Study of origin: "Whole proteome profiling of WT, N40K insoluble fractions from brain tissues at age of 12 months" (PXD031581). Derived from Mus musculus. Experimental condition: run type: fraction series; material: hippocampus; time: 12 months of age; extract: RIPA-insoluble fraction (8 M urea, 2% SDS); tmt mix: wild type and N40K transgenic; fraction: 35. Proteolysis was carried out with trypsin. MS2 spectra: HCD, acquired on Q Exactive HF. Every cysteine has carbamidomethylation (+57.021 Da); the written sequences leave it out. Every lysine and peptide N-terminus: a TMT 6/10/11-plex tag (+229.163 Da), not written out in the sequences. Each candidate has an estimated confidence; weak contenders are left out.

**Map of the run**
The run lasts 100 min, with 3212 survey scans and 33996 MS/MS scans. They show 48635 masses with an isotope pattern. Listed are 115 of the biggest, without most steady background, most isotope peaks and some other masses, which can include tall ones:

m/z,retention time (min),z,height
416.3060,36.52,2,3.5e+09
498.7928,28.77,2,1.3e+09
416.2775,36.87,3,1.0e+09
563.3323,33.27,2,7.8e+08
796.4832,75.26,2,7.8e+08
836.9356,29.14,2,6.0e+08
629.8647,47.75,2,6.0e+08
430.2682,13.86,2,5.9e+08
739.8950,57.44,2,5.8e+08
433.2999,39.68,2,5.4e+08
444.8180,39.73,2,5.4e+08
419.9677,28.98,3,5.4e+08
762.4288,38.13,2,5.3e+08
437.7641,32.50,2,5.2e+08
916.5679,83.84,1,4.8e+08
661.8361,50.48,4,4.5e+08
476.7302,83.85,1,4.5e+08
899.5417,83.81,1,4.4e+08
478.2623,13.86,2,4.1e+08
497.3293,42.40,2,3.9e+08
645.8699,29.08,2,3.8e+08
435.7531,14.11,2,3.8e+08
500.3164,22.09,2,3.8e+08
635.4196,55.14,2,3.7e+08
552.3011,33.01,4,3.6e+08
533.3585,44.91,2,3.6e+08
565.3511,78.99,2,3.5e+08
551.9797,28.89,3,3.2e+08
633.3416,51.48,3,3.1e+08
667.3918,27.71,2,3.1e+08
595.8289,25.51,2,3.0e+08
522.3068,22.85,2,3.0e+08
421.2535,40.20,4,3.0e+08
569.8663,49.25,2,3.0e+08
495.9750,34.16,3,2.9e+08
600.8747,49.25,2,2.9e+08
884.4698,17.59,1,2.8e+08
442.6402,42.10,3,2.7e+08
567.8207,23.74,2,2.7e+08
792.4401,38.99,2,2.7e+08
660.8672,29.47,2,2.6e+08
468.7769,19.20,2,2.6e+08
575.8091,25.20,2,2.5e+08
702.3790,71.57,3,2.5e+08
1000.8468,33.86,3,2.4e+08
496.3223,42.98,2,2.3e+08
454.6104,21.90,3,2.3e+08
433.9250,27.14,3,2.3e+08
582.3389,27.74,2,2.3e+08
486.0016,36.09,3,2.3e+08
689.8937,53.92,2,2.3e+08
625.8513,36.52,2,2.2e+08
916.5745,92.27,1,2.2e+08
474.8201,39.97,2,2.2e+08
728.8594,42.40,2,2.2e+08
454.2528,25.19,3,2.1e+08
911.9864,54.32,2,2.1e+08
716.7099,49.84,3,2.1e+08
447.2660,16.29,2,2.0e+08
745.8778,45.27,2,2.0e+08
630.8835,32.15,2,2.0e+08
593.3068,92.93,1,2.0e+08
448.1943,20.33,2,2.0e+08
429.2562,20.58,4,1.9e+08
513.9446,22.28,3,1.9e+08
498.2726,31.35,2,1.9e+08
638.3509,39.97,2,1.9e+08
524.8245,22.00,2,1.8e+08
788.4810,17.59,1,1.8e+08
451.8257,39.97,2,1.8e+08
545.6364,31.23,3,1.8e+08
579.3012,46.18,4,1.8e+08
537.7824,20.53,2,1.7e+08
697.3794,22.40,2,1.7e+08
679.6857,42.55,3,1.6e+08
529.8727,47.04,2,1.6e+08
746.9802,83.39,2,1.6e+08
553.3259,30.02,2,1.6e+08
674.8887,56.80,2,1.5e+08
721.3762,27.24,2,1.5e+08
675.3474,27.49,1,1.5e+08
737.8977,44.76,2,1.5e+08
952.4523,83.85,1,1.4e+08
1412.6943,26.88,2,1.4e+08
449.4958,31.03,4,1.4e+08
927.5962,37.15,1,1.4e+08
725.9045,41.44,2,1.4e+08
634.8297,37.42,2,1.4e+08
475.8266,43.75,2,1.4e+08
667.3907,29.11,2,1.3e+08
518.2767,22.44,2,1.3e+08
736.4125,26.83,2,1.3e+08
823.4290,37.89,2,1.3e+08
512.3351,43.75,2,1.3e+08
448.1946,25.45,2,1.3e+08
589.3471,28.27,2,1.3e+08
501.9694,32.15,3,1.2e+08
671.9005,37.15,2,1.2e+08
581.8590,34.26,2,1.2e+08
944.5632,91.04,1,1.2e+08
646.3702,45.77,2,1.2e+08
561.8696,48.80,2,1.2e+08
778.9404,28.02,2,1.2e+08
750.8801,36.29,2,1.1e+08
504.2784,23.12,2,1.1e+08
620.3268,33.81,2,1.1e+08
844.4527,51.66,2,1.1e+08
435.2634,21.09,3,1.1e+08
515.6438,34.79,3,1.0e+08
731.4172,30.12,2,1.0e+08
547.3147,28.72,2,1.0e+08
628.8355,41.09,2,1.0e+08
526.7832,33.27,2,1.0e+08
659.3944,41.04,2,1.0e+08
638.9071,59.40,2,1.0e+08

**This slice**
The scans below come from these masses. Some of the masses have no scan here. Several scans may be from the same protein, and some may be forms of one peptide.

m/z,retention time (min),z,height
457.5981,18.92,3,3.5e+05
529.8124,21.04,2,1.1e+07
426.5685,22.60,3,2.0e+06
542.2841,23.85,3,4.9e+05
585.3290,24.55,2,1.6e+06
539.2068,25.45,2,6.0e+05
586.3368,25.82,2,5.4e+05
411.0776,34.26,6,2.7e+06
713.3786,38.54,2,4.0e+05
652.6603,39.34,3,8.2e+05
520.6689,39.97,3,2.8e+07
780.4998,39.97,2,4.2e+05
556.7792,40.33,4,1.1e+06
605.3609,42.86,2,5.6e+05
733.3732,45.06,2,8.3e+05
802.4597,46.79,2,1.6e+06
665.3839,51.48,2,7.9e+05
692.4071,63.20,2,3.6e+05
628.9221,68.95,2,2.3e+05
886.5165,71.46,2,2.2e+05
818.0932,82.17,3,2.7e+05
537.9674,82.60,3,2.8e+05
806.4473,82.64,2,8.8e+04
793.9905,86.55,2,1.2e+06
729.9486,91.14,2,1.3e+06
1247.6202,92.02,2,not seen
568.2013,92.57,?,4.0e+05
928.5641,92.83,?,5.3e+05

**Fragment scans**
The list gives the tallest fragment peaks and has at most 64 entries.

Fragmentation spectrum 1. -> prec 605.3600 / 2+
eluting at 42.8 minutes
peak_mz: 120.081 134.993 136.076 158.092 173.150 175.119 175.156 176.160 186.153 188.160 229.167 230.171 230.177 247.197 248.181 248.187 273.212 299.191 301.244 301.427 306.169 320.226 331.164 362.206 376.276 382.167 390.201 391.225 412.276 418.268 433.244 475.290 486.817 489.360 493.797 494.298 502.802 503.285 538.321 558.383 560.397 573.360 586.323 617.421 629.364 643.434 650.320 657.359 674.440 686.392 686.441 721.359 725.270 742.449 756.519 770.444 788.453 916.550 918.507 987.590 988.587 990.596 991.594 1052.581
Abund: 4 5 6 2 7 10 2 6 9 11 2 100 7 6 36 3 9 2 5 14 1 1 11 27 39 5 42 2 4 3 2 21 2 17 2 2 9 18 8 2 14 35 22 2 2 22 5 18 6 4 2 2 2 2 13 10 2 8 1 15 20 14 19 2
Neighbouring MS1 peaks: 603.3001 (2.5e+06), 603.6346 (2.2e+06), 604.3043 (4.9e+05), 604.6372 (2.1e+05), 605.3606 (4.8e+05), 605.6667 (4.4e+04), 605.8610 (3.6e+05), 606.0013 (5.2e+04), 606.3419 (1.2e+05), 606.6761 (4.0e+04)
Labelled peaks: nothing assigned
Rank 1: no confident match

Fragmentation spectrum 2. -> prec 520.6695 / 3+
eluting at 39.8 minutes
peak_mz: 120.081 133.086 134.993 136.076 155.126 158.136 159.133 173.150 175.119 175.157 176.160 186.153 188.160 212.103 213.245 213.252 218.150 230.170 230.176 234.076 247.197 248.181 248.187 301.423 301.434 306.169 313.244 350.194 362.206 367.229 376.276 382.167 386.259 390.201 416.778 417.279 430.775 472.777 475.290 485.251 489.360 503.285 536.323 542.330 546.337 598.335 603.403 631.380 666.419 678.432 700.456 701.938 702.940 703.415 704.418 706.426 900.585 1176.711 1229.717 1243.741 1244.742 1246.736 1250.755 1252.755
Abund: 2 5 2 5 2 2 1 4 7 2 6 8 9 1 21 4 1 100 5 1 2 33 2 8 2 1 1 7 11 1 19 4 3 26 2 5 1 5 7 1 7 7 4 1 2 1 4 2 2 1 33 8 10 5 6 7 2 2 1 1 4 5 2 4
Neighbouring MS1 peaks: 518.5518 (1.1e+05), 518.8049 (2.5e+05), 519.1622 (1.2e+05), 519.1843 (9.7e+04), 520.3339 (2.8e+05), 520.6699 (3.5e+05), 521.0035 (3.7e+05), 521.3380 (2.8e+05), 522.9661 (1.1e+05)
Labelled peaks:
* 376.276 = y1 +K
* 489.360 = y2 +L
* 603.403 = y3 +N
* 700.456 = y4 +P
* 390.201 = b1 +C
* 503.285 = b2 +I
* 430.775 = b3(2+) +K
* 536.323 = b5(2+) +PN
* 362.206 = a1
* 475.290 = a2
* 230.170 = tag ion
Rank 1: CIKPNLK
Reliability: 99%
From: Unconventional myosin-VI (Myo6, Q64331)

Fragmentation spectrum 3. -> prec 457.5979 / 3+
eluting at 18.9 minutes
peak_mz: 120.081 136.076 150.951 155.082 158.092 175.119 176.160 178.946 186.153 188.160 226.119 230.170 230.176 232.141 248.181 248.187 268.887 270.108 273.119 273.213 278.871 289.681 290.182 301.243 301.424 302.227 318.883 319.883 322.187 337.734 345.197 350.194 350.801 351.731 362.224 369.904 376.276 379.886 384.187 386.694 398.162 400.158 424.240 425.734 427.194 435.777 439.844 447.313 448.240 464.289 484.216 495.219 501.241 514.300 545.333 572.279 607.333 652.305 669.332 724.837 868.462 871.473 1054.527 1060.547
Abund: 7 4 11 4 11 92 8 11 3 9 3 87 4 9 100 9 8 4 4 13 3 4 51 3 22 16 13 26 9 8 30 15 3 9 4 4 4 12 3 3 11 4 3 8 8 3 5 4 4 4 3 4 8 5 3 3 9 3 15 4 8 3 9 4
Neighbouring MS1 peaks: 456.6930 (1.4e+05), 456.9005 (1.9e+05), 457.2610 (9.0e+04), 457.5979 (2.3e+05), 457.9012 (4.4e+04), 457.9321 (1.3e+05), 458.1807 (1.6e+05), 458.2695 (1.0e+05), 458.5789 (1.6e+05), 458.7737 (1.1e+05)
Labelled peaks:
* 175.119 = y1 +R
* 501.241 = y5
* 572.279 = y6 +A
* 669.332 = y7 +P
* 345.197 = b1 +D
* 351.731 = b2(2+) +K
* 435.777 = b4(2+) +PA
* 464.289 = b5(2+) +G
* 158.092 = y1-NH3
* 273.119 = y2-NH3
* 427.194 = y4-NH3
* 484.216 = y5-NH3
* 652.305 = y7-NH3
* 226.119 = internal-PAG
* 270.108 = internal-PGD
* 495.219 = internal-PAGPGD
* 230.170 = tag ion
Rank 1: DKPAGPGDR
Reliability: 99%
From: Adenomatous polyposis coli protein 2 (Apc2, D3YTR0)

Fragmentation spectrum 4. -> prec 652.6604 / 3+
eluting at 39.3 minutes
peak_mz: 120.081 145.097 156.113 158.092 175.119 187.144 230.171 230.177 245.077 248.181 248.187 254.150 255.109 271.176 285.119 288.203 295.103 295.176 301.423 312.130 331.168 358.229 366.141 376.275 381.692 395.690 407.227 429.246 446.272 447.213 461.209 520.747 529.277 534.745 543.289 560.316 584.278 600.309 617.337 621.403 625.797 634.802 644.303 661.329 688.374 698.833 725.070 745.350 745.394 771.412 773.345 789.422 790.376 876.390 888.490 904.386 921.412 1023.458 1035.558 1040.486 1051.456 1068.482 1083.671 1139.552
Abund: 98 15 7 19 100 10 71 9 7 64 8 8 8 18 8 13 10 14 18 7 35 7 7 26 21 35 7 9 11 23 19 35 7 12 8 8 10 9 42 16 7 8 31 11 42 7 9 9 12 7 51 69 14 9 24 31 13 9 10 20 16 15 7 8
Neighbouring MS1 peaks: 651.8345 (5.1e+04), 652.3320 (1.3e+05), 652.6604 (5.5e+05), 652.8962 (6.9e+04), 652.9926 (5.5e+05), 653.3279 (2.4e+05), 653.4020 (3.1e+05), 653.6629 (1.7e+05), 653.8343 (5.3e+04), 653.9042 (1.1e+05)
Labelled peaks:
* 175.119 = y1 +R
* 288.203 = y2 +I
* 446.272 = y4 +GT
* 560.316 = y5 +N
* 617.337 = y6 +G
* 688.374 = y7 +A
* 789.422 = y8 +T
* 888.490 = y9 +V
* 1035.558 = y10 +F
* 661.329 = b3 +CRD
* 331.168 = b3(2+)
* 790.376 = b4 +E
* 395.690 = b4(2+)
* 921.412 = b5 +M
* 461.209 = b5(2+)
* 1068.482 = b6 +F
* 534.745 = b6(2+)
* 584.278 = b7(2+) +V
* 634.802 = b8(2+) +T
* 698.833 = b10(2+) +AG
* 158.092 = y1-NH3
* 271.176 = y2-NH3
* 429.246 = y4-NH3
* 543.289 = y5-NH3
* 600.309 = y6-NH3
* 771.412 = y8-H2O
* 529.277 = b2-NH3
* 644.303 = b3-NH3
* 773.345 = b4-NH3
* 904.386 = b5-NH3
* 1051.456 = b6-NH3
* 625.797 = b8-H2O(2+)
* 1040.486 = a6
* 245.077 = internal-DE
* 120.081 = immonium F
* 230.171 = tag ion
Rank 1: CRDEMFVTAGNGTIR
Reliability: 99%
From: Cilia- and flagella-associated protein 52 (Cfap52, Q5F201)

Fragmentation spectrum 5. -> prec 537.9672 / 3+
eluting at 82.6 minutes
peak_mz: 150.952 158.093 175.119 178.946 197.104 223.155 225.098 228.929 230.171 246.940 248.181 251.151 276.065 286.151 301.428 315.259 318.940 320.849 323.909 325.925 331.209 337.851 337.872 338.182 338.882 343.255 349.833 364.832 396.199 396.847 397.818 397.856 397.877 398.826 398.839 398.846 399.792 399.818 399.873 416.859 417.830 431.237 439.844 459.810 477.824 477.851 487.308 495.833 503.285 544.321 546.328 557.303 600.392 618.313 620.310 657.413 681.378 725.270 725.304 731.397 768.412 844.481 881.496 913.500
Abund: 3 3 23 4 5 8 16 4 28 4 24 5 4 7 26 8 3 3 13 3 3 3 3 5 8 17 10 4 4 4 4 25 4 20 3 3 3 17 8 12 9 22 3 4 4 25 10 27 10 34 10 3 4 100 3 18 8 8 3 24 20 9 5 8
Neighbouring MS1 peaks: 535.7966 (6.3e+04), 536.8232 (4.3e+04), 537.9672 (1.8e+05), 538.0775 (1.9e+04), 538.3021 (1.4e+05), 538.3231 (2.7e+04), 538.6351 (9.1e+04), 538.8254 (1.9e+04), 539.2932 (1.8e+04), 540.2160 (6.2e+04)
Labelled peaks:
* 175.119 = y1 +R
* 431.237 = y3 +QQ
* 544.321 = y4 +L
* 681.378 = y5 +H
* 768.412 = y6 +S
* 881.496 = y7 +L
* 343.255 = b1 +L
* 503.285 = b2 +C
* 618.313 = b3 +D
* 731.397 = b4 +L
* 844.481 = b5 +L
* 158.093 = y1-NH3
* 286.151 = y2-NH3
* 913.500 = b6-H2O
* 315.259 = a1
* 197.104 = internal-SH-CO
* 223.155 = internal-HL-CO
* 225.098 = internal-SH
* 251.151 = internal-HL
* 276.065 = internal-CD
* 338.182 = internal-LSH
* 230.171 = tag ion
Rank 1: LCDLLSHLQQR
Reliability: 99%
From: Caspase recruitment domain-containing protein 19 (Card19, Q9D1I2)

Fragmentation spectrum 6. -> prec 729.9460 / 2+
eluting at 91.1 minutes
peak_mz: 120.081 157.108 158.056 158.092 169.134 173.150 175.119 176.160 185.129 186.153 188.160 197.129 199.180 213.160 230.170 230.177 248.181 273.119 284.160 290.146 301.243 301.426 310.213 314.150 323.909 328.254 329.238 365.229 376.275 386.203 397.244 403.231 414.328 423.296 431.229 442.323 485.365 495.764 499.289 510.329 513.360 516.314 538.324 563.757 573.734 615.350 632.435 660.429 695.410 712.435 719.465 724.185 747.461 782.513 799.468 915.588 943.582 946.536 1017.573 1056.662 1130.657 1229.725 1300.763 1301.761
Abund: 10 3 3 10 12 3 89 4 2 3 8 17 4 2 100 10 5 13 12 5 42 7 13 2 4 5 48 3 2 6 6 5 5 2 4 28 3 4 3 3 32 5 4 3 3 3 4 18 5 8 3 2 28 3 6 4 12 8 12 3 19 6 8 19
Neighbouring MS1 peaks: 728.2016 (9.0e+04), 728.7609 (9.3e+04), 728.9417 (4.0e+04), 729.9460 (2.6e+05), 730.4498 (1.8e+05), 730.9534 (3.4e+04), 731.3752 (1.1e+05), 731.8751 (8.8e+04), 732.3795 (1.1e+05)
Labelled peaks:
* 175.119 = y1 +R
* 290.146 = y2 +D
* 403.231 = y3 +I
* 516.314 = y4 +I
* 712.435 = y6 +PV
* 799.468 = y7 +S
* 946.536 = y8 +F
* 1017.573 = y9 +A
* 1130.657 = y10 +L
* 329.238 = b1 +V
* 442.323 = b2 +L
* 513.360 = b3 +A
* 660.429 = b4 +F
* 747.461 = b5 +S
* 943.582 = b7 +PV
* 1056.662 = b8 +I
* 157.108 = y1-H2O
* 158.092 = y1-NH3
* 273.119 = y2-NH3
* 386.203 = y3-NH3
* 499.289 = y4-NH3
* 695.410 = y6-NH3
* 301.243 = a1
* 414.328 = a2
* 485.365 = a3
* 632.435 = a4
* 719.465 = a5
* 915.588 = a7
* 169.134 = internal-PV-CO
* 185.129 = internal-LA
* 197.129 = internal-PV
* 213.160 = internal-VI
* 284.160 = internal-SPV
* 310.213 = internal-PVI
* 397.244 = internal-SPVI
* 423.296 = internal-PVII
* 431.229 = internal-FSPV
* 538.324 = internal-PVIID
* 120.081 = immonium F
* 230.170 = tag ion
Rank 1: VLAFSPVIIDR
Reliability: 99%
From: Caspase recruitment domain-containing protein 19 (Card19, Q9D1I2)

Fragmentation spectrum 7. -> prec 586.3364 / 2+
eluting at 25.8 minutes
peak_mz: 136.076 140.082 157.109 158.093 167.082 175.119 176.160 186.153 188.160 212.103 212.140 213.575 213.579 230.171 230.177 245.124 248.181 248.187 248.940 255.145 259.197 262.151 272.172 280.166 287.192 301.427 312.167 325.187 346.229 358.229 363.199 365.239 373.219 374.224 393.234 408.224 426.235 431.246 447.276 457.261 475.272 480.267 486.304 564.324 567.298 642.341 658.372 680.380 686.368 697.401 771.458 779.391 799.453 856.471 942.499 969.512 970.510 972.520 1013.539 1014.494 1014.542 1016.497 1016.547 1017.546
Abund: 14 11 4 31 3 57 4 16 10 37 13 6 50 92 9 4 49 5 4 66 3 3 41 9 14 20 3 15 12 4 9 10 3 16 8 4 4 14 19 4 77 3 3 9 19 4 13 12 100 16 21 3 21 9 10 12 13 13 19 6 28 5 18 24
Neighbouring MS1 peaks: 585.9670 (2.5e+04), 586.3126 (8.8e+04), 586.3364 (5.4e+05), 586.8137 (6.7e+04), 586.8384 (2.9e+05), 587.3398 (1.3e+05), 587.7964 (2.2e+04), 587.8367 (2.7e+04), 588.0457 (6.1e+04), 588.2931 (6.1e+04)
Labelled peaks:
* 175.119 = y1 +R
* 272.172 = y2 +P
* 373.219 = y3 +T
* 486.304 = y4 +L
* 697.401 = y6 +PN
* 287.192 = b1 +G
* 374.224 = b2 +S
* 475.272 = b3 +T
* 686.368 = b5 +PN
* 799.453 = b6 +L
* 157.109 = y1-H2O
* 158.093 = y1-NH3
* 255.145 = y2-NH3
* 680.380 = y6-NH3
* 457.261 = b3-H2O
* 259.197 = a1
* 346.229 = a2
* 447.276 = a3
* 658.372 = a5
* 771.458 = a6
* 212.103 = internal-PN
* 325.187 = internal-PNL
* 426.235 = internal-TPNL
* 230.171 = tag ion
Rank 1: GSTPNLTPR
Reliability: 99%
From: RBPJ-interacting and tubulin-associated protein 1 (Rita1, Q9D1H0)

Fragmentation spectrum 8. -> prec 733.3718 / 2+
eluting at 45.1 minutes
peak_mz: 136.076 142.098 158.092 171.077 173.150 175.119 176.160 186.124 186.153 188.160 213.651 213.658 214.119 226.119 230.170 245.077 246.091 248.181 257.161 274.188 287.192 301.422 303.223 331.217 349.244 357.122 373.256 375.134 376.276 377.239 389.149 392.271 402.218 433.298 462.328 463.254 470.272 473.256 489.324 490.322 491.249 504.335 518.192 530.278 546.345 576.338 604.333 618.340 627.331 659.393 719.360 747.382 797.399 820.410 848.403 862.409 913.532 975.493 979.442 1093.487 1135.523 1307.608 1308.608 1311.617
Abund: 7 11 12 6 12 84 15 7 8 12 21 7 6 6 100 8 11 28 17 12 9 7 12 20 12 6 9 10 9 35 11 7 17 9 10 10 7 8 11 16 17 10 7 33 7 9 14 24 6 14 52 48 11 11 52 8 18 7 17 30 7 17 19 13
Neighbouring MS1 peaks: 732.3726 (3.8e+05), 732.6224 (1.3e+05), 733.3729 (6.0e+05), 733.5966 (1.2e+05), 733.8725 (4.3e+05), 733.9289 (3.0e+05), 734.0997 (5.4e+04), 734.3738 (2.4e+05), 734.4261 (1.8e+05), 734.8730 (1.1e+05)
Labelled peaks:
* 175.119 = y1 +R
* 274.188 = y2 +V
* 373.256 = y3 +V
* 618.340 = y5 +MN
* 747.382 = y6 +E
* 862.409 = y7 +D
* 975.493 = y8 +L
* 1135.523 = y9 +C
* 331.217 = b1 +T
* 491.249 = b2 +C
* 604.333 = b3 +L
* 719.360 = b4 +D
* 848.403 = b5 +E
* 979.442 = b6 +M
* 1093.487 = b7 +N
* 158.092 = y1-NH3
* 257.161 = y2-NH3
* 470.272 = y4-NH3
* 303.223 = a1
* 463.254 = a2
* 576.338 = a3
* 820.410 = a5
* 186.124 = internal-NV-CO
* 214.119 = internal-NV
* 245.077 = internal-DE
* 246.091 = internal-MN
* 357.122 = internal-EMN-H2O
* 375.134 = internal-EMN
* 389.149 = internal-CLD
* 518.192 = internal-CLDE
* 230.170 = tag ion
Rank 1: TCLDEMNVVR
Reliability: 99%
From: Protein kinase C-binding protein NELL2 (Nell2, Q61220)

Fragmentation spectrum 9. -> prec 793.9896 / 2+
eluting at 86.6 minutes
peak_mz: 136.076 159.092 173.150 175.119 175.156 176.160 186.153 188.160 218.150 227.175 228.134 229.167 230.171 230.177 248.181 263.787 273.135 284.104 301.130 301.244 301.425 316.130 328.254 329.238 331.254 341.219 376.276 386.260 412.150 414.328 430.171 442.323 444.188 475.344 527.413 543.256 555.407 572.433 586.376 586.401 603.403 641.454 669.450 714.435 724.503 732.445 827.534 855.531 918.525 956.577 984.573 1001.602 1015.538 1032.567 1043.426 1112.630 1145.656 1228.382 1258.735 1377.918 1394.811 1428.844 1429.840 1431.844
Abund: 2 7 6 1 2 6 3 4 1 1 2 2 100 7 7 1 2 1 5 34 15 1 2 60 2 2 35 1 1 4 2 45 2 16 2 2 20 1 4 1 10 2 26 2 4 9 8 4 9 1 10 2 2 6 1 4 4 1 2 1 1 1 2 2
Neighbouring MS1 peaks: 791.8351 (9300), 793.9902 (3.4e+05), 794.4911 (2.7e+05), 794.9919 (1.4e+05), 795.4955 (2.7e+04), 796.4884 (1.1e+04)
Labelled peaks:
* 376.276 = y1 +K
* 475.344 = y2 +V
* 603.403 = y3 +Q
* 732.445 = y4 +E
* 918.525 = y5 +W
* 1032.567 = y6 +N
* 1145.656 = y7 +L
* 1258.735 = y8 +L
* 329.238 = b1 +V
* 442.323 = b2 +L
* 555.407 = b3 +L
* 669.450 = b4 +N
* 855.531 = b5 +W
* 984.573 = b6 +E
* 1112.630 = b7 +Q
* 586.376 = y3-NH3
* 714.435 = y4-H2O
* 1015.538 = y6-NH3
* 301.244 = a1
* 414.328 = a2
* 527.413 = a3
* 641.454 = a4
* 827.534 = a5
* 956.577 = a6
* 227.175 = internal-LL
* 228.134 = internal-LN
* 273.135 = internal-NW-CO
* 301.130 = internal-NW
* 316.130 = internal-WE
* 341.219 = internal-LLN
* 430.171 = internal-NWE
* 444.188 = internal-WEQ
* 543.256 = internal-LNWE
* 159.092 = immonium W
* 230.171 = tag ion
Rank 1: VLLNWEQVK
Reliability: 99%
From: Contactin-3 (Cntn3, Q07409)

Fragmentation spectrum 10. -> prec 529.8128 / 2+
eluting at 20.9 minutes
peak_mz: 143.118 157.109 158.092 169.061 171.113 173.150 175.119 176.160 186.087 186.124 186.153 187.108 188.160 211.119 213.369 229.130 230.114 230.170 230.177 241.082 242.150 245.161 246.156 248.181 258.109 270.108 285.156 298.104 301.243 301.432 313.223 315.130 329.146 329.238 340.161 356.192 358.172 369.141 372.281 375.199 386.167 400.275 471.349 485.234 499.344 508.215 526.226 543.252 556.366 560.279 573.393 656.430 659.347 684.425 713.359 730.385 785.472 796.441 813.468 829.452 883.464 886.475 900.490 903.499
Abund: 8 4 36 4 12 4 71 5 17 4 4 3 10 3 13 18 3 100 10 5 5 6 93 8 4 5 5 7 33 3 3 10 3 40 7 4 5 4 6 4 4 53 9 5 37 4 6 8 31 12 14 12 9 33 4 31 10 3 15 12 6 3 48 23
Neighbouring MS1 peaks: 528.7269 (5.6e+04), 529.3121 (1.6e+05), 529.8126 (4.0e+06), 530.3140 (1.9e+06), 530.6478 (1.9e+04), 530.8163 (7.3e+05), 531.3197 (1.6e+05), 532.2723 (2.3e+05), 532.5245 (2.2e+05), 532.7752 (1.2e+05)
Labelled peaks:
* 175.119 = y1 +R
* 246.156 = y2 +A
* 375.199 = y3 +E
* 560.279 = y5 +GQ
* 659.347 = y6 +V
* 730.385 = y7 +A
* 329.238 = b1 +V
* 400.275 = b2 +A
* 499.344 = b3 +V
* 556.366 = b4 +G
* 684.425 = b5 +Q
* 813.468 = b6 +E
* 157.109 = y1-H2O
* 158.092 = y1-NH3
* 229.130 = y2-NH3
* 358.172 = y3-NH3
* 543.252 = y5-NH3
* 713.359 = y7-NH3
* 796.441 = b6-NH3
* 301.243 = a1
* 372.281 = a2
* 471.349 = a3
* 656.430 = a5
* 785.472 = a6
* 143.118 = internal-AV-CO
* 171.113 = internal-AV
* 186.087 = internal-GQ
* 230.114 = internal-QE-CO
* 258.109 = internal-QE
* 285.156 = internal-VGQ
* 315.130 = internal-GQE
* 329.146 = internal-QEA
* 356.192 = internal-AVGQ
* 386.167 = internal-GQEA
* 230.170 = tag ion
Rank 1: VAVGQEAR
Reliability: 99%
From: NHS-like protein 2 (Nhsl2, B1AXH1)

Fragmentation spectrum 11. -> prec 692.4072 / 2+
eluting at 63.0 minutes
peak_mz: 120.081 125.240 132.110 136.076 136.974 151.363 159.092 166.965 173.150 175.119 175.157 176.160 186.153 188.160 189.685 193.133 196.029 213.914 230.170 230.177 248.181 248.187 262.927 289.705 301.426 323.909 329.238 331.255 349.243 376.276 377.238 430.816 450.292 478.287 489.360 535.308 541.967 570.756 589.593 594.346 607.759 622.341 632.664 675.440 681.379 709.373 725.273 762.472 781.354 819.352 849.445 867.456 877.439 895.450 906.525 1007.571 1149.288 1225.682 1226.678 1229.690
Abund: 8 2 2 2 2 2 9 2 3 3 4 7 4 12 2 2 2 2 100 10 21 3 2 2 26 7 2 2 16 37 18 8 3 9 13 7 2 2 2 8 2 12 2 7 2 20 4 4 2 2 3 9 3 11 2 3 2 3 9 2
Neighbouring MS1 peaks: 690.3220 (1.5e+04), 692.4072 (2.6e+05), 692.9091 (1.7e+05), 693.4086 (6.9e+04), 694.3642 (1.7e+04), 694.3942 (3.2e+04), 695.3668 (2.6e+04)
Labelled peaks:
* 376.276 = y1 +K
* 489.360 = y2 +I
* 675.440 = y3 +W
* 762.472 = y4 +S
* 906.525 = y6 +GS
* 1007.571 = y7 +T
* 377.238 = b1 +F
* 478.287 = b2 +T
* 535.308 = b3 +G
* 622.341 = b4 +S
* 709.373 = b5 +S
* 895.450 = b6 +W
* 877.439 = b6-H2O
* 349.243 = a1
* 450.292 = a2
* 594.346 = a4
* 681.379 = a5
* 867.456 = a6
* 120.081 = immonium F
* 159.092 = immonium W
* 230.170 = tag ion
Rank 1: FTGSSWIK
Reliability: 99%
From: Protein kinase C-binding protein NELL2 (Nell2, Q61220)

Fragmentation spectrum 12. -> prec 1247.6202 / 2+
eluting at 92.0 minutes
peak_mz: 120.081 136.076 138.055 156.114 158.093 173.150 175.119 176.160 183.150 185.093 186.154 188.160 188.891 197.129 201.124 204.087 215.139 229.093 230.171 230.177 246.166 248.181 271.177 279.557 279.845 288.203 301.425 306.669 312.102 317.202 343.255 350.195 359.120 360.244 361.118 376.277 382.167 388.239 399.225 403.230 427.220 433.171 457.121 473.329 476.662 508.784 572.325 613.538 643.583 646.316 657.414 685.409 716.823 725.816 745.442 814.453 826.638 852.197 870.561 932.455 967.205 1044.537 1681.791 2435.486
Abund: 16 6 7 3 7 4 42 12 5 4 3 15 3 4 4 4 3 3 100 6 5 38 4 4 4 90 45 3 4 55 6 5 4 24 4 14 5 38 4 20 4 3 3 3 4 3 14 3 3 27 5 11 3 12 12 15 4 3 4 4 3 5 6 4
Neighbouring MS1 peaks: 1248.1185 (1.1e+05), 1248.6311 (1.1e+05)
Labelled peaks:
* 175.119 = y1 +R
* 288.203 = y2 +L
* 403.230 = y3 +D
* 646.316 = y5 +QD
* 1044.537 = y9
* 317.202 = b1 +S
* 388.239 = b2 +A
* 572.325 = b4 +PS
* 685.409 = b5 +L
* 814.453 = b6 +E
* 158.093 = y1-NH3
* 271.177 = y2-NH3
* 360.244 = a2
* 657.414 = a5
* 185.093 = internal-PS
* 201.124 = internal-SL
* 359.120 = internal-DQD
* 361.118 = internal-CAE
* 399.225 = internal-LGLD
* 427.220 = internal-PSLE
* 136.076 = immonium Y
* 230.171 = tag ion
Rank 1: SAPSLEYCAELLGLDQDDLR
Reliability: 99%
From: Unconventional myosin-VI (Myo6, Q64331)

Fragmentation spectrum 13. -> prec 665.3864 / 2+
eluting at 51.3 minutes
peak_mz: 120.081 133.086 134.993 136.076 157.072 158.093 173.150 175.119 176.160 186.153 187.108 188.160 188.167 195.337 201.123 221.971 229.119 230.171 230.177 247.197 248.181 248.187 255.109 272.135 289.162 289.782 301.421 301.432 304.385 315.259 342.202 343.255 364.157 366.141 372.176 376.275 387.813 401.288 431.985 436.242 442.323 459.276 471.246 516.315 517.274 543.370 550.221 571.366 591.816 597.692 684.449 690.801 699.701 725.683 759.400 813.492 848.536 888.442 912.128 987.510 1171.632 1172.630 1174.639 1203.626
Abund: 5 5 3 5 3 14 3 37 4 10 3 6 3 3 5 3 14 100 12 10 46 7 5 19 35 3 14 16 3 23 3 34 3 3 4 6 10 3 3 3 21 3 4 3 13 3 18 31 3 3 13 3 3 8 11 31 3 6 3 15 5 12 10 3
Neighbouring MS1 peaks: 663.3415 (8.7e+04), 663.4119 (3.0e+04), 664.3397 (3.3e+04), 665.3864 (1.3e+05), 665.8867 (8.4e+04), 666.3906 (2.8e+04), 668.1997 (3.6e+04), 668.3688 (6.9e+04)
Labelled peaks:
* 175.119 = y1 +R
* 289.162 = y2 +N
* 517.274 = y4 +VE
* 759.400 = y6 +LE
* 888.442 = y7 +E
* 987.510 = y8 +V
* 343.255 = b1 +I
* 442.323 = b2 +V
* 571.366 = b3 +E
* 684.449 = b4 +L
* 813.492 = b5 +E
* 158.093 = y1-NH3
* 272.135 = y2-NH3
* 315.259 = a1
* 543.370 = a3
* 201.123 = internal-VE-CO
* 229.119 = internal-VE
* 342.202 = internal-VEL
* 372.176 = internal-ELE
* 471.246 = internal-VELE
* 230.171 = tag ion
Rank 1: IVELEVENR
Reliability: 99%
From: Microtubule cross-linking factor 2 (Mtcl2, E1U8D0) (or a close relative)

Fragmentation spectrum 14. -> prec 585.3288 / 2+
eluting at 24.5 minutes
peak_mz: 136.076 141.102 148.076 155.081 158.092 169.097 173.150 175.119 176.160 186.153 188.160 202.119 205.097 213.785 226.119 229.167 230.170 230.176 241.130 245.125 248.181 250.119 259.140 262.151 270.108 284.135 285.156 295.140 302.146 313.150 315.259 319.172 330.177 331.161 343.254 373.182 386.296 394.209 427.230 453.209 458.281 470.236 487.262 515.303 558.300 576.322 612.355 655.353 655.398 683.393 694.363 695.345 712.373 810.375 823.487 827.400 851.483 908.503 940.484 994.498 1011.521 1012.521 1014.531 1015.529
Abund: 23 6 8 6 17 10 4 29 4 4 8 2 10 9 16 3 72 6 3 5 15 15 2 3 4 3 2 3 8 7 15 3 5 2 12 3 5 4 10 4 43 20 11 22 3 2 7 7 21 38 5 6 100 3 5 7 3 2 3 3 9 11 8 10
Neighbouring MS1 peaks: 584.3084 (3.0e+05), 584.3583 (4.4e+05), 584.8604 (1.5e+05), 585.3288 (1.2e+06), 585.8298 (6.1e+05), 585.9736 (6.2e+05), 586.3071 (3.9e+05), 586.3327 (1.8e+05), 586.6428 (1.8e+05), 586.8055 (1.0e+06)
Labelled peaks:
* 175.119 = y1 +R
* 262.151 = y2 +S
* 319.172 = y3 +G
* 487.262 = y5 +PA
* 558.300 = y6 +A
* 655.353 = y7 +P
* 712.373 = y8 +G
* 827.400 = y9 +D
* 343.254 = b1 +L
* 458.281 = b2 +D
* 515.303 = b3 +G
* 612.355 = b4 +P
* 683.393 = b5 +A
* 851.483 = b7 +PA
* 908.503 = b8 +G
* 158.092 = y1-NH3
* 245.125 = y2-NH3
* 302.146 = y3-NH3
* 373.182 = y4-NH3
* 470.236 = y5-NH3
* 694.363 = y8-H2O
* 695.345 = y8-NH3
* 810.375 = y9-NH3
* 315.259 = a1
* 655.398 = a5
* 823.487 = a7
* 576.322 = parent-H2O(2+)
* 141.102 = internal-PA-CO
* 155.081 = internal-GP
* 169.097 = internal-PA
* 226.119 = internal-GPA
* 270.108 = internal-DGP
* 313.150 = internal-PAGS
* 394.209 = internal-PAPAG
* 230.170 = tag ion
Rank 1: LDGPAPAGSR
Reliability: 99%
From: Adenomatous polyposis coli protein 2 (Apc2, D3YTR0)

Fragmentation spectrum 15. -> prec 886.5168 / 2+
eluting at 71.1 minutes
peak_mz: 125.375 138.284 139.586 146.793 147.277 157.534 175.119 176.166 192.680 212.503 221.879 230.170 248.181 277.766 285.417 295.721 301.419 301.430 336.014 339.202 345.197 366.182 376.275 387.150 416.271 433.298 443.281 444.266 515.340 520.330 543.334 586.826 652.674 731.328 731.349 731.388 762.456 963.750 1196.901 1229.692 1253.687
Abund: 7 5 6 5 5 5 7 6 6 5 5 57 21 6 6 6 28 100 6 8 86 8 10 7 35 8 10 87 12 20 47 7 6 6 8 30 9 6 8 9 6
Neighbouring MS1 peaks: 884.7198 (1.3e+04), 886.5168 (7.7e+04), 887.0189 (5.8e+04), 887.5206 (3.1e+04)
Labelled peaks:
* 376.275 = y1 +K
* 433.298 = y2 +G
* 520.330 = y3 +S
* 762.456 = y5 +EL
* 1229.692 = y9
* 345.197 = b1 +D
* 444.266 = b2 +V
* 543.334 = b3 +V
* 416.271 = a2
* 515.340 = a3
* 339.202 = internal-PLQ
* 387.150 = internal-QEE
* 230.170 = tag ion
Rank 1: DVVPLQEELSGK
Reliability: 99%
From: FYVE and coiled-coil domain-containing protein 1 (Fyco1, Q8VDC1)

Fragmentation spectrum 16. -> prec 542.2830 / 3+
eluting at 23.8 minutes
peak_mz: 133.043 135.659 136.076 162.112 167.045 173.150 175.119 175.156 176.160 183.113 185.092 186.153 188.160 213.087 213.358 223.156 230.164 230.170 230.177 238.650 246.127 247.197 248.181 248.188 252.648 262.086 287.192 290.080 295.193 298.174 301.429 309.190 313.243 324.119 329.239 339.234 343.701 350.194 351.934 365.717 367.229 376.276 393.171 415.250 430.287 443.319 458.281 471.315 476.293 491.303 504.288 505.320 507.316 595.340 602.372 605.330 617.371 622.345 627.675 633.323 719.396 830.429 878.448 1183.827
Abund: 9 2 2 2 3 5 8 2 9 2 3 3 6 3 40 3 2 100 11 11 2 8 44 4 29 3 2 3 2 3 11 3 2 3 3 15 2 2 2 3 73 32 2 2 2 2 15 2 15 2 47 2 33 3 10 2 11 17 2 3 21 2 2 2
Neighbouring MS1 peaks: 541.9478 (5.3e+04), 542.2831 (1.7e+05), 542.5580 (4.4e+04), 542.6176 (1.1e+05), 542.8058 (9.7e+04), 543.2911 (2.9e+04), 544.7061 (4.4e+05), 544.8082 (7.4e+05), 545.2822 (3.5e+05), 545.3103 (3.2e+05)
Labelled peaks:
* 376.276 = y1 +K
* 507.316 = y2 +M
* 622.345 = y3 +D
* 719.396 = y4 +P
* 367.229 = b1 +H
* 504.288 = b2 +H
* 252.648 = b2(2+)
* 617.371 = b3 +L
* 309.190 = b3(2+)
* 830.429 = y5-H2O
* 339.234 = a1
* 476.293 = a2
* 185.092 = internal-PD-CO
* 213.087 = internal-PD
* 262.086 = internal-CE-CO
* 290.080 = internal-CE
* 133.043 = immonium C(cam)
* 230.170 = tag ion
Rank 1: HHLCEPDMK
Reliability: 99%
From: MMS19 nucleotide excision repair protein homolog (Mms19, Q9D071)

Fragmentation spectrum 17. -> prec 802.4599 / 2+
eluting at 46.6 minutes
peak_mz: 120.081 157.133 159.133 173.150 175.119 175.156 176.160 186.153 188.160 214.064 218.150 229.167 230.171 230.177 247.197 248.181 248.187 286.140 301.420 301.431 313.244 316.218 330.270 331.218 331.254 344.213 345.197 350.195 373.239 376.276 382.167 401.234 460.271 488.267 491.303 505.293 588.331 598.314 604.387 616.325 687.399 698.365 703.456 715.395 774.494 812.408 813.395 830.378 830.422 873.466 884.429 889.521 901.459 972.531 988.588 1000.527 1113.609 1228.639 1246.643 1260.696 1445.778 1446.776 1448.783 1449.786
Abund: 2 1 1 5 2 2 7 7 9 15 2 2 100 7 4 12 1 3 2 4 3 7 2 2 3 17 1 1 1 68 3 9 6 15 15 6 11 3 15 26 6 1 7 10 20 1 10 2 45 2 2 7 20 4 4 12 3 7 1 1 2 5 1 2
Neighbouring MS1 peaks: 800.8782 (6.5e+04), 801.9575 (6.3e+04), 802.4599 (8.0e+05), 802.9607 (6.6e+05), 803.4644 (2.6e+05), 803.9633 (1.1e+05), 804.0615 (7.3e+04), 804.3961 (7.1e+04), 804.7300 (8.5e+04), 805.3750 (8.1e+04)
Labelled peaks:
* 376.276 = y1 +K
* 491.303 = y2 +D
* 604.387 = y3 +L
* 703.456 = y4 +V
* 774.494 = y5 +A
* 889.521 = y6 +D
* 988.588 = y7 +V
* 1260.696 = y10 +GSQ
* 344.213 = b1 +N
* 401.234 = b2 +G
* 488.267 = b3 +S
* 616.325 = b4 +Q
* 715.395 = b5 +V
* 830.422 = b6 +D
* 901.459 = b7 +A
* 1000.527 = b8 +V
* 1113.609 = b9 +L
* 1228.639 = b10 +D
* 598.314 = b4-H2O
* 698.365 = b5-NH3
* 812.408 = b6-H2O
* 813.395 = b6-NH3
* 884.429 = b7-NH3
* 316.218 = a1
* 373.239 = a2
* 460.271 = a3
* 588.331 = a4
* 687.399 = a5
* 873.466 = a7
* 972.531 = a8
* 286.140 = internal-VDA
* 230.171 = tag ion
Rank 1: NGSQVDAVLDK
Reliability: 99%
From: Intermembrane lipid transfer protein VPS13C (Vps13c, Q8BX70)

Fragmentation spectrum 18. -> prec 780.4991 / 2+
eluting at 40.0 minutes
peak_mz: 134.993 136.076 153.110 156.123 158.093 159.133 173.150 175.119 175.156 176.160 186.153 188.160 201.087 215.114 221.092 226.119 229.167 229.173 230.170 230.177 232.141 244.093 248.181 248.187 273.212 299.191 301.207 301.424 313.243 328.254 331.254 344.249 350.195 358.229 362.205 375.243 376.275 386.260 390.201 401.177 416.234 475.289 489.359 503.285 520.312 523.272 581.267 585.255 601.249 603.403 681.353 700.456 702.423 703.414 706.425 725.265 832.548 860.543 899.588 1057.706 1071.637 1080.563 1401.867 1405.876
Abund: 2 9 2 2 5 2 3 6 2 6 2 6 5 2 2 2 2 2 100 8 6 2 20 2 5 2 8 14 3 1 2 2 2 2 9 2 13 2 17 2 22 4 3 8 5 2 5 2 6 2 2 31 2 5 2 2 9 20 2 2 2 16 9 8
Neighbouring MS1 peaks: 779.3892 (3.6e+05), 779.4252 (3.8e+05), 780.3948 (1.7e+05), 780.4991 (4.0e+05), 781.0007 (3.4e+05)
The same neutral mass as scan 2, at another charge and at about the same time. Shared peaks include scan 2's b1, b2, y1, y2, y3 and y4.
Labelled peaks:
* 376.275 = y1 +K
* 489.359 = y2 +L
* 603.403 = y3 +N
* 700.456 = y4 +P
* 1057.706 = y5 +K
* 390.201 = b1 +C
* 503.285 = b2 +I
* 860.543 = b3 +K
* 1071.637 = b5 +PN
* 362.205 = a1
* 475.289 = a2
* 832.548 = a3
* 230.170 = tag ion
Rank 1: CIKPNLK
Reliability: 99%
From: Unconventional myosin-VI (Myo6, Q64331)

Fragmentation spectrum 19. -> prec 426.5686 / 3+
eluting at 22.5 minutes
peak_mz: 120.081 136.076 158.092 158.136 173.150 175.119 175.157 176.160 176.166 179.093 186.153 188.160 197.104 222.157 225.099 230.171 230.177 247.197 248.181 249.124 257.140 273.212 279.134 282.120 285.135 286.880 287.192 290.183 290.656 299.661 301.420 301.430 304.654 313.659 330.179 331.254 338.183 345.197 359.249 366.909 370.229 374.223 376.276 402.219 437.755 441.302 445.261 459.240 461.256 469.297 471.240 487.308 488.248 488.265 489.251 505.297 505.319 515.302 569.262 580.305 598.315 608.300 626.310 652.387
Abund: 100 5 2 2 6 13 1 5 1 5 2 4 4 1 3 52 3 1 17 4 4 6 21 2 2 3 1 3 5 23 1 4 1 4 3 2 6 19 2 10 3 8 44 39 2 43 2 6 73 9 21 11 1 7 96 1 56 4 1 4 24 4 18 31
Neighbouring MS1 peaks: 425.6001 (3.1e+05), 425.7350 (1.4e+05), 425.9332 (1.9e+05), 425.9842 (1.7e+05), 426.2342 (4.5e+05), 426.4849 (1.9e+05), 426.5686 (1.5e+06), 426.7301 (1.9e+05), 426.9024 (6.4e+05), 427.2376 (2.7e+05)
Labelled peaks:
* 376.276 = y1 +K
* 505.319 = y2 +E
* 652.387 = y3 +F
* 345.197 = b1 +D
* 402.219 = b2 +G
* 489.251 = b3 +S
* 626.310 = b4 +H
* 313.659 = b4(2+)
* 359.249 = y1-NH3
* 487.308 = y2-H2O
* 471.240 = b3-H2O
* 608.300 = b4-H2O
* 304.654 = b4-H2O(2+)
* 374.223 = a2
* 461.256 = a3
* 598.315 = a4
* 197.104 = internal-SH-CO
* 225.099 = internal-SH
* 257.140 = internal-HF-CO
* 282.120 = internal-GSH
* 285.135 = internal-HF
* 120.081 = immonium F
* 230.171 = tag ion
Rank 1: DGSHFEK
Reliability: 99%
From: Contactin-3 (Cntn3, Q07409)

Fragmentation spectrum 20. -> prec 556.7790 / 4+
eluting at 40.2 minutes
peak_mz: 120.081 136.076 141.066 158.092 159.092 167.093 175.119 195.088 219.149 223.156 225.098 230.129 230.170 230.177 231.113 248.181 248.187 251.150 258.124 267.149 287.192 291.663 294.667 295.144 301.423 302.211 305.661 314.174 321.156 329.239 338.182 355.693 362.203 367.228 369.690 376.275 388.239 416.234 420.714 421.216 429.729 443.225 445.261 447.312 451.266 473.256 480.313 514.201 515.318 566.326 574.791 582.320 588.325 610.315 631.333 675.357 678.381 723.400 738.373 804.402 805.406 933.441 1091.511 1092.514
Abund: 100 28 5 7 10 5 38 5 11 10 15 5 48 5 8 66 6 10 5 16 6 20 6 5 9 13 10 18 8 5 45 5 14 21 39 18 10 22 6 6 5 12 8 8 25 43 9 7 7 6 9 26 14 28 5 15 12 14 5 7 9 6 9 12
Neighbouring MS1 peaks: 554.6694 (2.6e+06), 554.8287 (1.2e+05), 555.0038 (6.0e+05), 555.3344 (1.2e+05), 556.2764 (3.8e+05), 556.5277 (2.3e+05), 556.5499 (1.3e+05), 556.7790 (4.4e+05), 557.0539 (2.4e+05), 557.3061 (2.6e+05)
Labelled peaks:
* 175.119 = y1 +R
* 338.182 = y2 +Y
* 451.266 = y3 +I
* 588.325 = y4 +H
* 294.667 = y4(2+)
* 675.357 = y5 +S
* 804.402 = y6 +E
* 933.441 = y7 +E
* 1091.511 = y9 +GT
* 287.192 = b1 +G
* 416.234 = b2 +E
* 473.256 = b3 +G
* 610.315 = b4 +H
* 305.661 = b4(2+)
* 738.373 = b5 +Q
* 369.690 = b5(2+)
* 443.225 = b6(2+) +F
* 158.092 = y1-NH3
* 321.156 = y2-NH3
* 388.239 = a2
* 445.261 = a3
* 582.320 = a4
* 167.093 = internal-GH-CO
* 195.088 = internal-GH
* 223.156 = internal-HI-CO
* 225.098 = internal-SH
* 251.150 = internal-HI
* 267.149 = internal-FF-CO
* 295.144 = internal-FF
* 120.081 = immonium F
* 136.076 = immonium Y
* 230.170 = tag ion
* 805.406 = y6+i
* 1092.514 = y9+i
Rank 1: GEGHQFFVGTEESHIYR at M+2
Reliability: 99%
From: Cilia- and flagella-associated protein 52 (Cfap52, Q5F201)

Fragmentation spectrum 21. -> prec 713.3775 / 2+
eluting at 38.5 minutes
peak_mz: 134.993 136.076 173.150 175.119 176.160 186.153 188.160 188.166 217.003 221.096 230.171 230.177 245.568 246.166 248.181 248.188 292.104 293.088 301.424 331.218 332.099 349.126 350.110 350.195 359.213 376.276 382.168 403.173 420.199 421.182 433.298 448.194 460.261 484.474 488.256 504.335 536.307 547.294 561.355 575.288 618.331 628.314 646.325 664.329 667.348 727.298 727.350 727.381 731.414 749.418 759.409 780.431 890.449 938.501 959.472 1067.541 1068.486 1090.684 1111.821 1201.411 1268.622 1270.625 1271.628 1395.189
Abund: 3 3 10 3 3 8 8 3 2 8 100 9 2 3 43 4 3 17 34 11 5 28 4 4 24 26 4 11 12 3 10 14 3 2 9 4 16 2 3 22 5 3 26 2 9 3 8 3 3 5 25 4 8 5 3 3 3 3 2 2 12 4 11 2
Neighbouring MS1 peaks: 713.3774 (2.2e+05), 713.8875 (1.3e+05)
Labelled peaks:
* 376.276 = y1 +K
* 536.307 = y2 +C
* 667.348 = y3 +M
* 780.431 = y4 +L
* 938.501 = y6 +SA
* 1067.541 = y7 +E
* 359.213 = b1 +E
* 488.256 = b2 +E
* 575.288 = b3 +S
* 646.325 = b4 +A
* 759.409 = b5 +L
* 890.449 = b6 +M
* 628.314 = b4-H2O
* 331.218 = a1
* 460.261 = a2
* 547.294 = a3
* 618.331 = a4
* 731.414 = a5
* 230.171 = tag ion
Rank 1: EESALMCK
Reliability: 99%
From: Microtubule cross-linking factor 2 (Mtcl2, E1U8D0)

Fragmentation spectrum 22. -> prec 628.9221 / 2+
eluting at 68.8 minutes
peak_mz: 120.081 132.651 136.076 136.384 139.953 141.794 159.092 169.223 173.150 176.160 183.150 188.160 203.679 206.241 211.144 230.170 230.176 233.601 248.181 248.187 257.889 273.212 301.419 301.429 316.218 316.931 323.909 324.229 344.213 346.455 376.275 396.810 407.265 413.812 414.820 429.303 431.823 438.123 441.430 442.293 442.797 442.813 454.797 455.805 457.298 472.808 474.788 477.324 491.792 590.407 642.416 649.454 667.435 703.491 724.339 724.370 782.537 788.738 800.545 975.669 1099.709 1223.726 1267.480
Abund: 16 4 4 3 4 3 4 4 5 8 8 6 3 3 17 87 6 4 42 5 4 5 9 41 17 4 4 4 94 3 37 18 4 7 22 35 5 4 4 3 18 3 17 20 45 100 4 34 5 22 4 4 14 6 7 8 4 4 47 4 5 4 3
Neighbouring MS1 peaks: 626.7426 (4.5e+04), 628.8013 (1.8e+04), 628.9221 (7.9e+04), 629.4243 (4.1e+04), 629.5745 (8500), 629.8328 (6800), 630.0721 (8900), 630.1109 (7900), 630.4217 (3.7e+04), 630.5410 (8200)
Labelled peaks:
* 376.275 = y1 +K
* 477.324 = y2 +T
* 590.407 = y3 +L
* 703.491 = y4 +L
* 800.545 = y5 +P
* 344.213 = b1 +N
* 457.298 = b2 +L
* 667.435 = b4 +PL
* 782.537 = y5-H2O
* 316.218 = a1
* 429.303 = a2
* 324.229 = internal-LPL
* 230.170 = tag ion
Rank 1: NLPLLTK
Reliability: 99%
From: Tryptophan 5-hydroxylase 2 (Tph2, Q8CGV2)

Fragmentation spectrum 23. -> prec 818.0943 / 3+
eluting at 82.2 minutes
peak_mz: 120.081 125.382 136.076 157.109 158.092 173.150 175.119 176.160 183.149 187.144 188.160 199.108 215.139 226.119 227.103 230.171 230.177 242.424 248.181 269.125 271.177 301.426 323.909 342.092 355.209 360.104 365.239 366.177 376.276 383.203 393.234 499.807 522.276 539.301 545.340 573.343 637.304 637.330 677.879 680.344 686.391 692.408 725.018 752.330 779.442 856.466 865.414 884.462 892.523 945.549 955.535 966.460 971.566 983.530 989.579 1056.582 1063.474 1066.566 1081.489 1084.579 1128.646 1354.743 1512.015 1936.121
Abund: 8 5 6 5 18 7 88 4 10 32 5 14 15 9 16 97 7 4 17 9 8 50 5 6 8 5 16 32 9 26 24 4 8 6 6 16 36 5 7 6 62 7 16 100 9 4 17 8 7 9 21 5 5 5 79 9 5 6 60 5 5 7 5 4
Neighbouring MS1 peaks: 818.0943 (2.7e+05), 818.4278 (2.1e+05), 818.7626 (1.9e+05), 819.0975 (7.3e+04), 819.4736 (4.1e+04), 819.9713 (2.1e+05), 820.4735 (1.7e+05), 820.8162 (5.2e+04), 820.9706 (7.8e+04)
Labelled peaks:
* 175.119 = y1 +R
* 545.340 = y5
* 692.408 = y6 +F
* 779.442 = y7 +S
* 892.523 = y8 +L
* 989.579 = y9 +P
* 573.343 = y10(2+) +R
* 686.391 = y12(2+) +PE
* 393.234 = b1 +Y
* 522.276 = b2 +E
* 637.304 = b3 +D
* 752.330 = b4 +D
* 865.414 = b5 +I
* 966.460 = b6 +T
* 1081.489 = b7 +D
* 157.109 = y1-H2O
* 158.092 = y1-NH3
* 271.177 = y2-NH3
* 971.566 = y9-H2O
* 1128.646 = y10-NH3
* 1354.743 = y12-NH3
* 677.879 = y12-NH3(2+)
* 1063.474 = b7-H2O
* 365.239 = a1
* 187.144 = internal-IT-CO
* 199.108 = internal-PE-CO
* 215.139 = internal-IT
* 227.103 = internal-PE
* 342.092 = internal-EDD-H2O
* 360.104 = internal-EDD
* 383.203 = internal-PER
* 120.081 = immonium F
* 136.076 = immonium Y
* 230.171 = tag ion
Rank 1: YEDDITDPERPLSFGVTLR
Reliability: 99%
From: Intermembrane lipid transfer protein VPS13C (Vps13c, Q8BX70)

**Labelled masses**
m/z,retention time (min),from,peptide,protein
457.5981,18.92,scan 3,DKPAGPGDR,Apc2
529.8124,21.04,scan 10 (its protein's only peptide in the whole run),VAVGQEAR,Nhsl2 (rests on one peptide)
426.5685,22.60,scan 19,DGSHFEK,Cntn3
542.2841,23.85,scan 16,HHLCEPDMK,Mms19
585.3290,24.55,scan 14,LDGPAPAGSR,Apc2
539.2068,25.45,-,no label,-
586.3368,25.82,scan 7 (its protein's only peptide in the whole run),GSTPNLTPR,Rita1 (rests on one peptide)
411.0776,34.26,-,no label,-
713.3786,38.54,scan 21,EESALMCK,Mtcl2
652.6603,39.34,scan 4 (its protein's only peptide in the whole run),CRDEMFVTAGNGTIR,Cfap52 (rests on one peptide)
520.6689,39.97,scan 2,CIKPNLK,Myo6
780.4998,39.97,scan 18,CIKPNLK,Myo6
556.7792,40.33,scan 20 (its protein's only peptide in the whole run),GEGHQFFVGTEESHIYR at M+2,Cfap52 (rests on one peptide)
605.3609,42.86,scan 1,no label,-
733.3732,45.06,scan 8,TCLDEMNVVR,Nell2
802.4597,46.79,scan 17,NGSQVDAVLDK,Vps13c
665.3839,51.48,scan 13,IVELEVENR,Mtcl2 (or a close relative)
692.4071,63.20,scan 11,FTGSSWIK,Nell2
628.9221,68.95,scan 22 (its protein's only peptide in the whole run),NLPLLTK,Tph2 (rests on one peptide)
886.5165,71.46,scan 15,DVVPLQEELSGK,Fyco1
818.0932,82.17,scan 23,YEDDITDPERPLSFGVTLR,Vps13c
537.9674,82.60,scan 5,LCDLLSHLQQR,Card19
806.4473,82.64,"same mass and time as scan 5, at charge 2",LCDLLSHLQQR,Card19
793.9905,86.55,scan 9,VLLNWEQVK,Cntn3
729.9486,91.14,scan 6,VLAFSPVIIDR,Card19
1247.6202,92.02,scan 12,SAPSLEYCAELLGLDQDDLR,Myo6
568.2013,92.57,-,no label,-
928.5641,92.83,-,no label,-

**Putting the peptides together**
- Scans 2, 12 and 18: 2 peptides of Unconventional myosin-VI (Myo6, Q64331). These scans cover residues 368-387 and 668-674 of its 1262 residues.
- Scans 3 and 14: 2 peptides of Adenomatous polyposis coli protein 2 (Apc2, D3YTR0). These scans cover residues 1337-1346 and 1430-1438 of its 2303 residues.
- Scans 4 and 20: 2 peptides of Cilia- and flagella-associated protein 52 (Cfap52, Q5F201). These scans cover residues 169-183 and 300-316 of its 620 residues.
- Scans 5 and 6: 2 peptides of Caspase recruitment domain-containing protein 19 (Card19, Q9D1I2). These scans cover residues 62-72 and 156-166 of its 183 residues.
- Scans 8 and 11: 2 peptides of Protein kinase C-binding protein NELL2 (Nell2, Q61220). These scans cover residues 775-792 of its 819 residues.
- Scans 9 and 19: 2 peptides of Contactin-3 (Cntn3, Q07409). These scans cover residues 547-553 and 919-927 of its 1028 residues.
- Scans 13 and 21: 2 peptides of Microtubule cross-linking factor 2 (Mtcl2, E1U8D0). These scans cover residues 391-398 and 462-470 of its 1654 residues. 1 of the peptides could also come from a close relative.
- Scans 17 and 23: 2 peptides of Intermembrane lipid transfer protein VPS13C (Vps13c, Q8BX70). These scans cover residues 205-223 and 2032-2042 of its 3748 residues.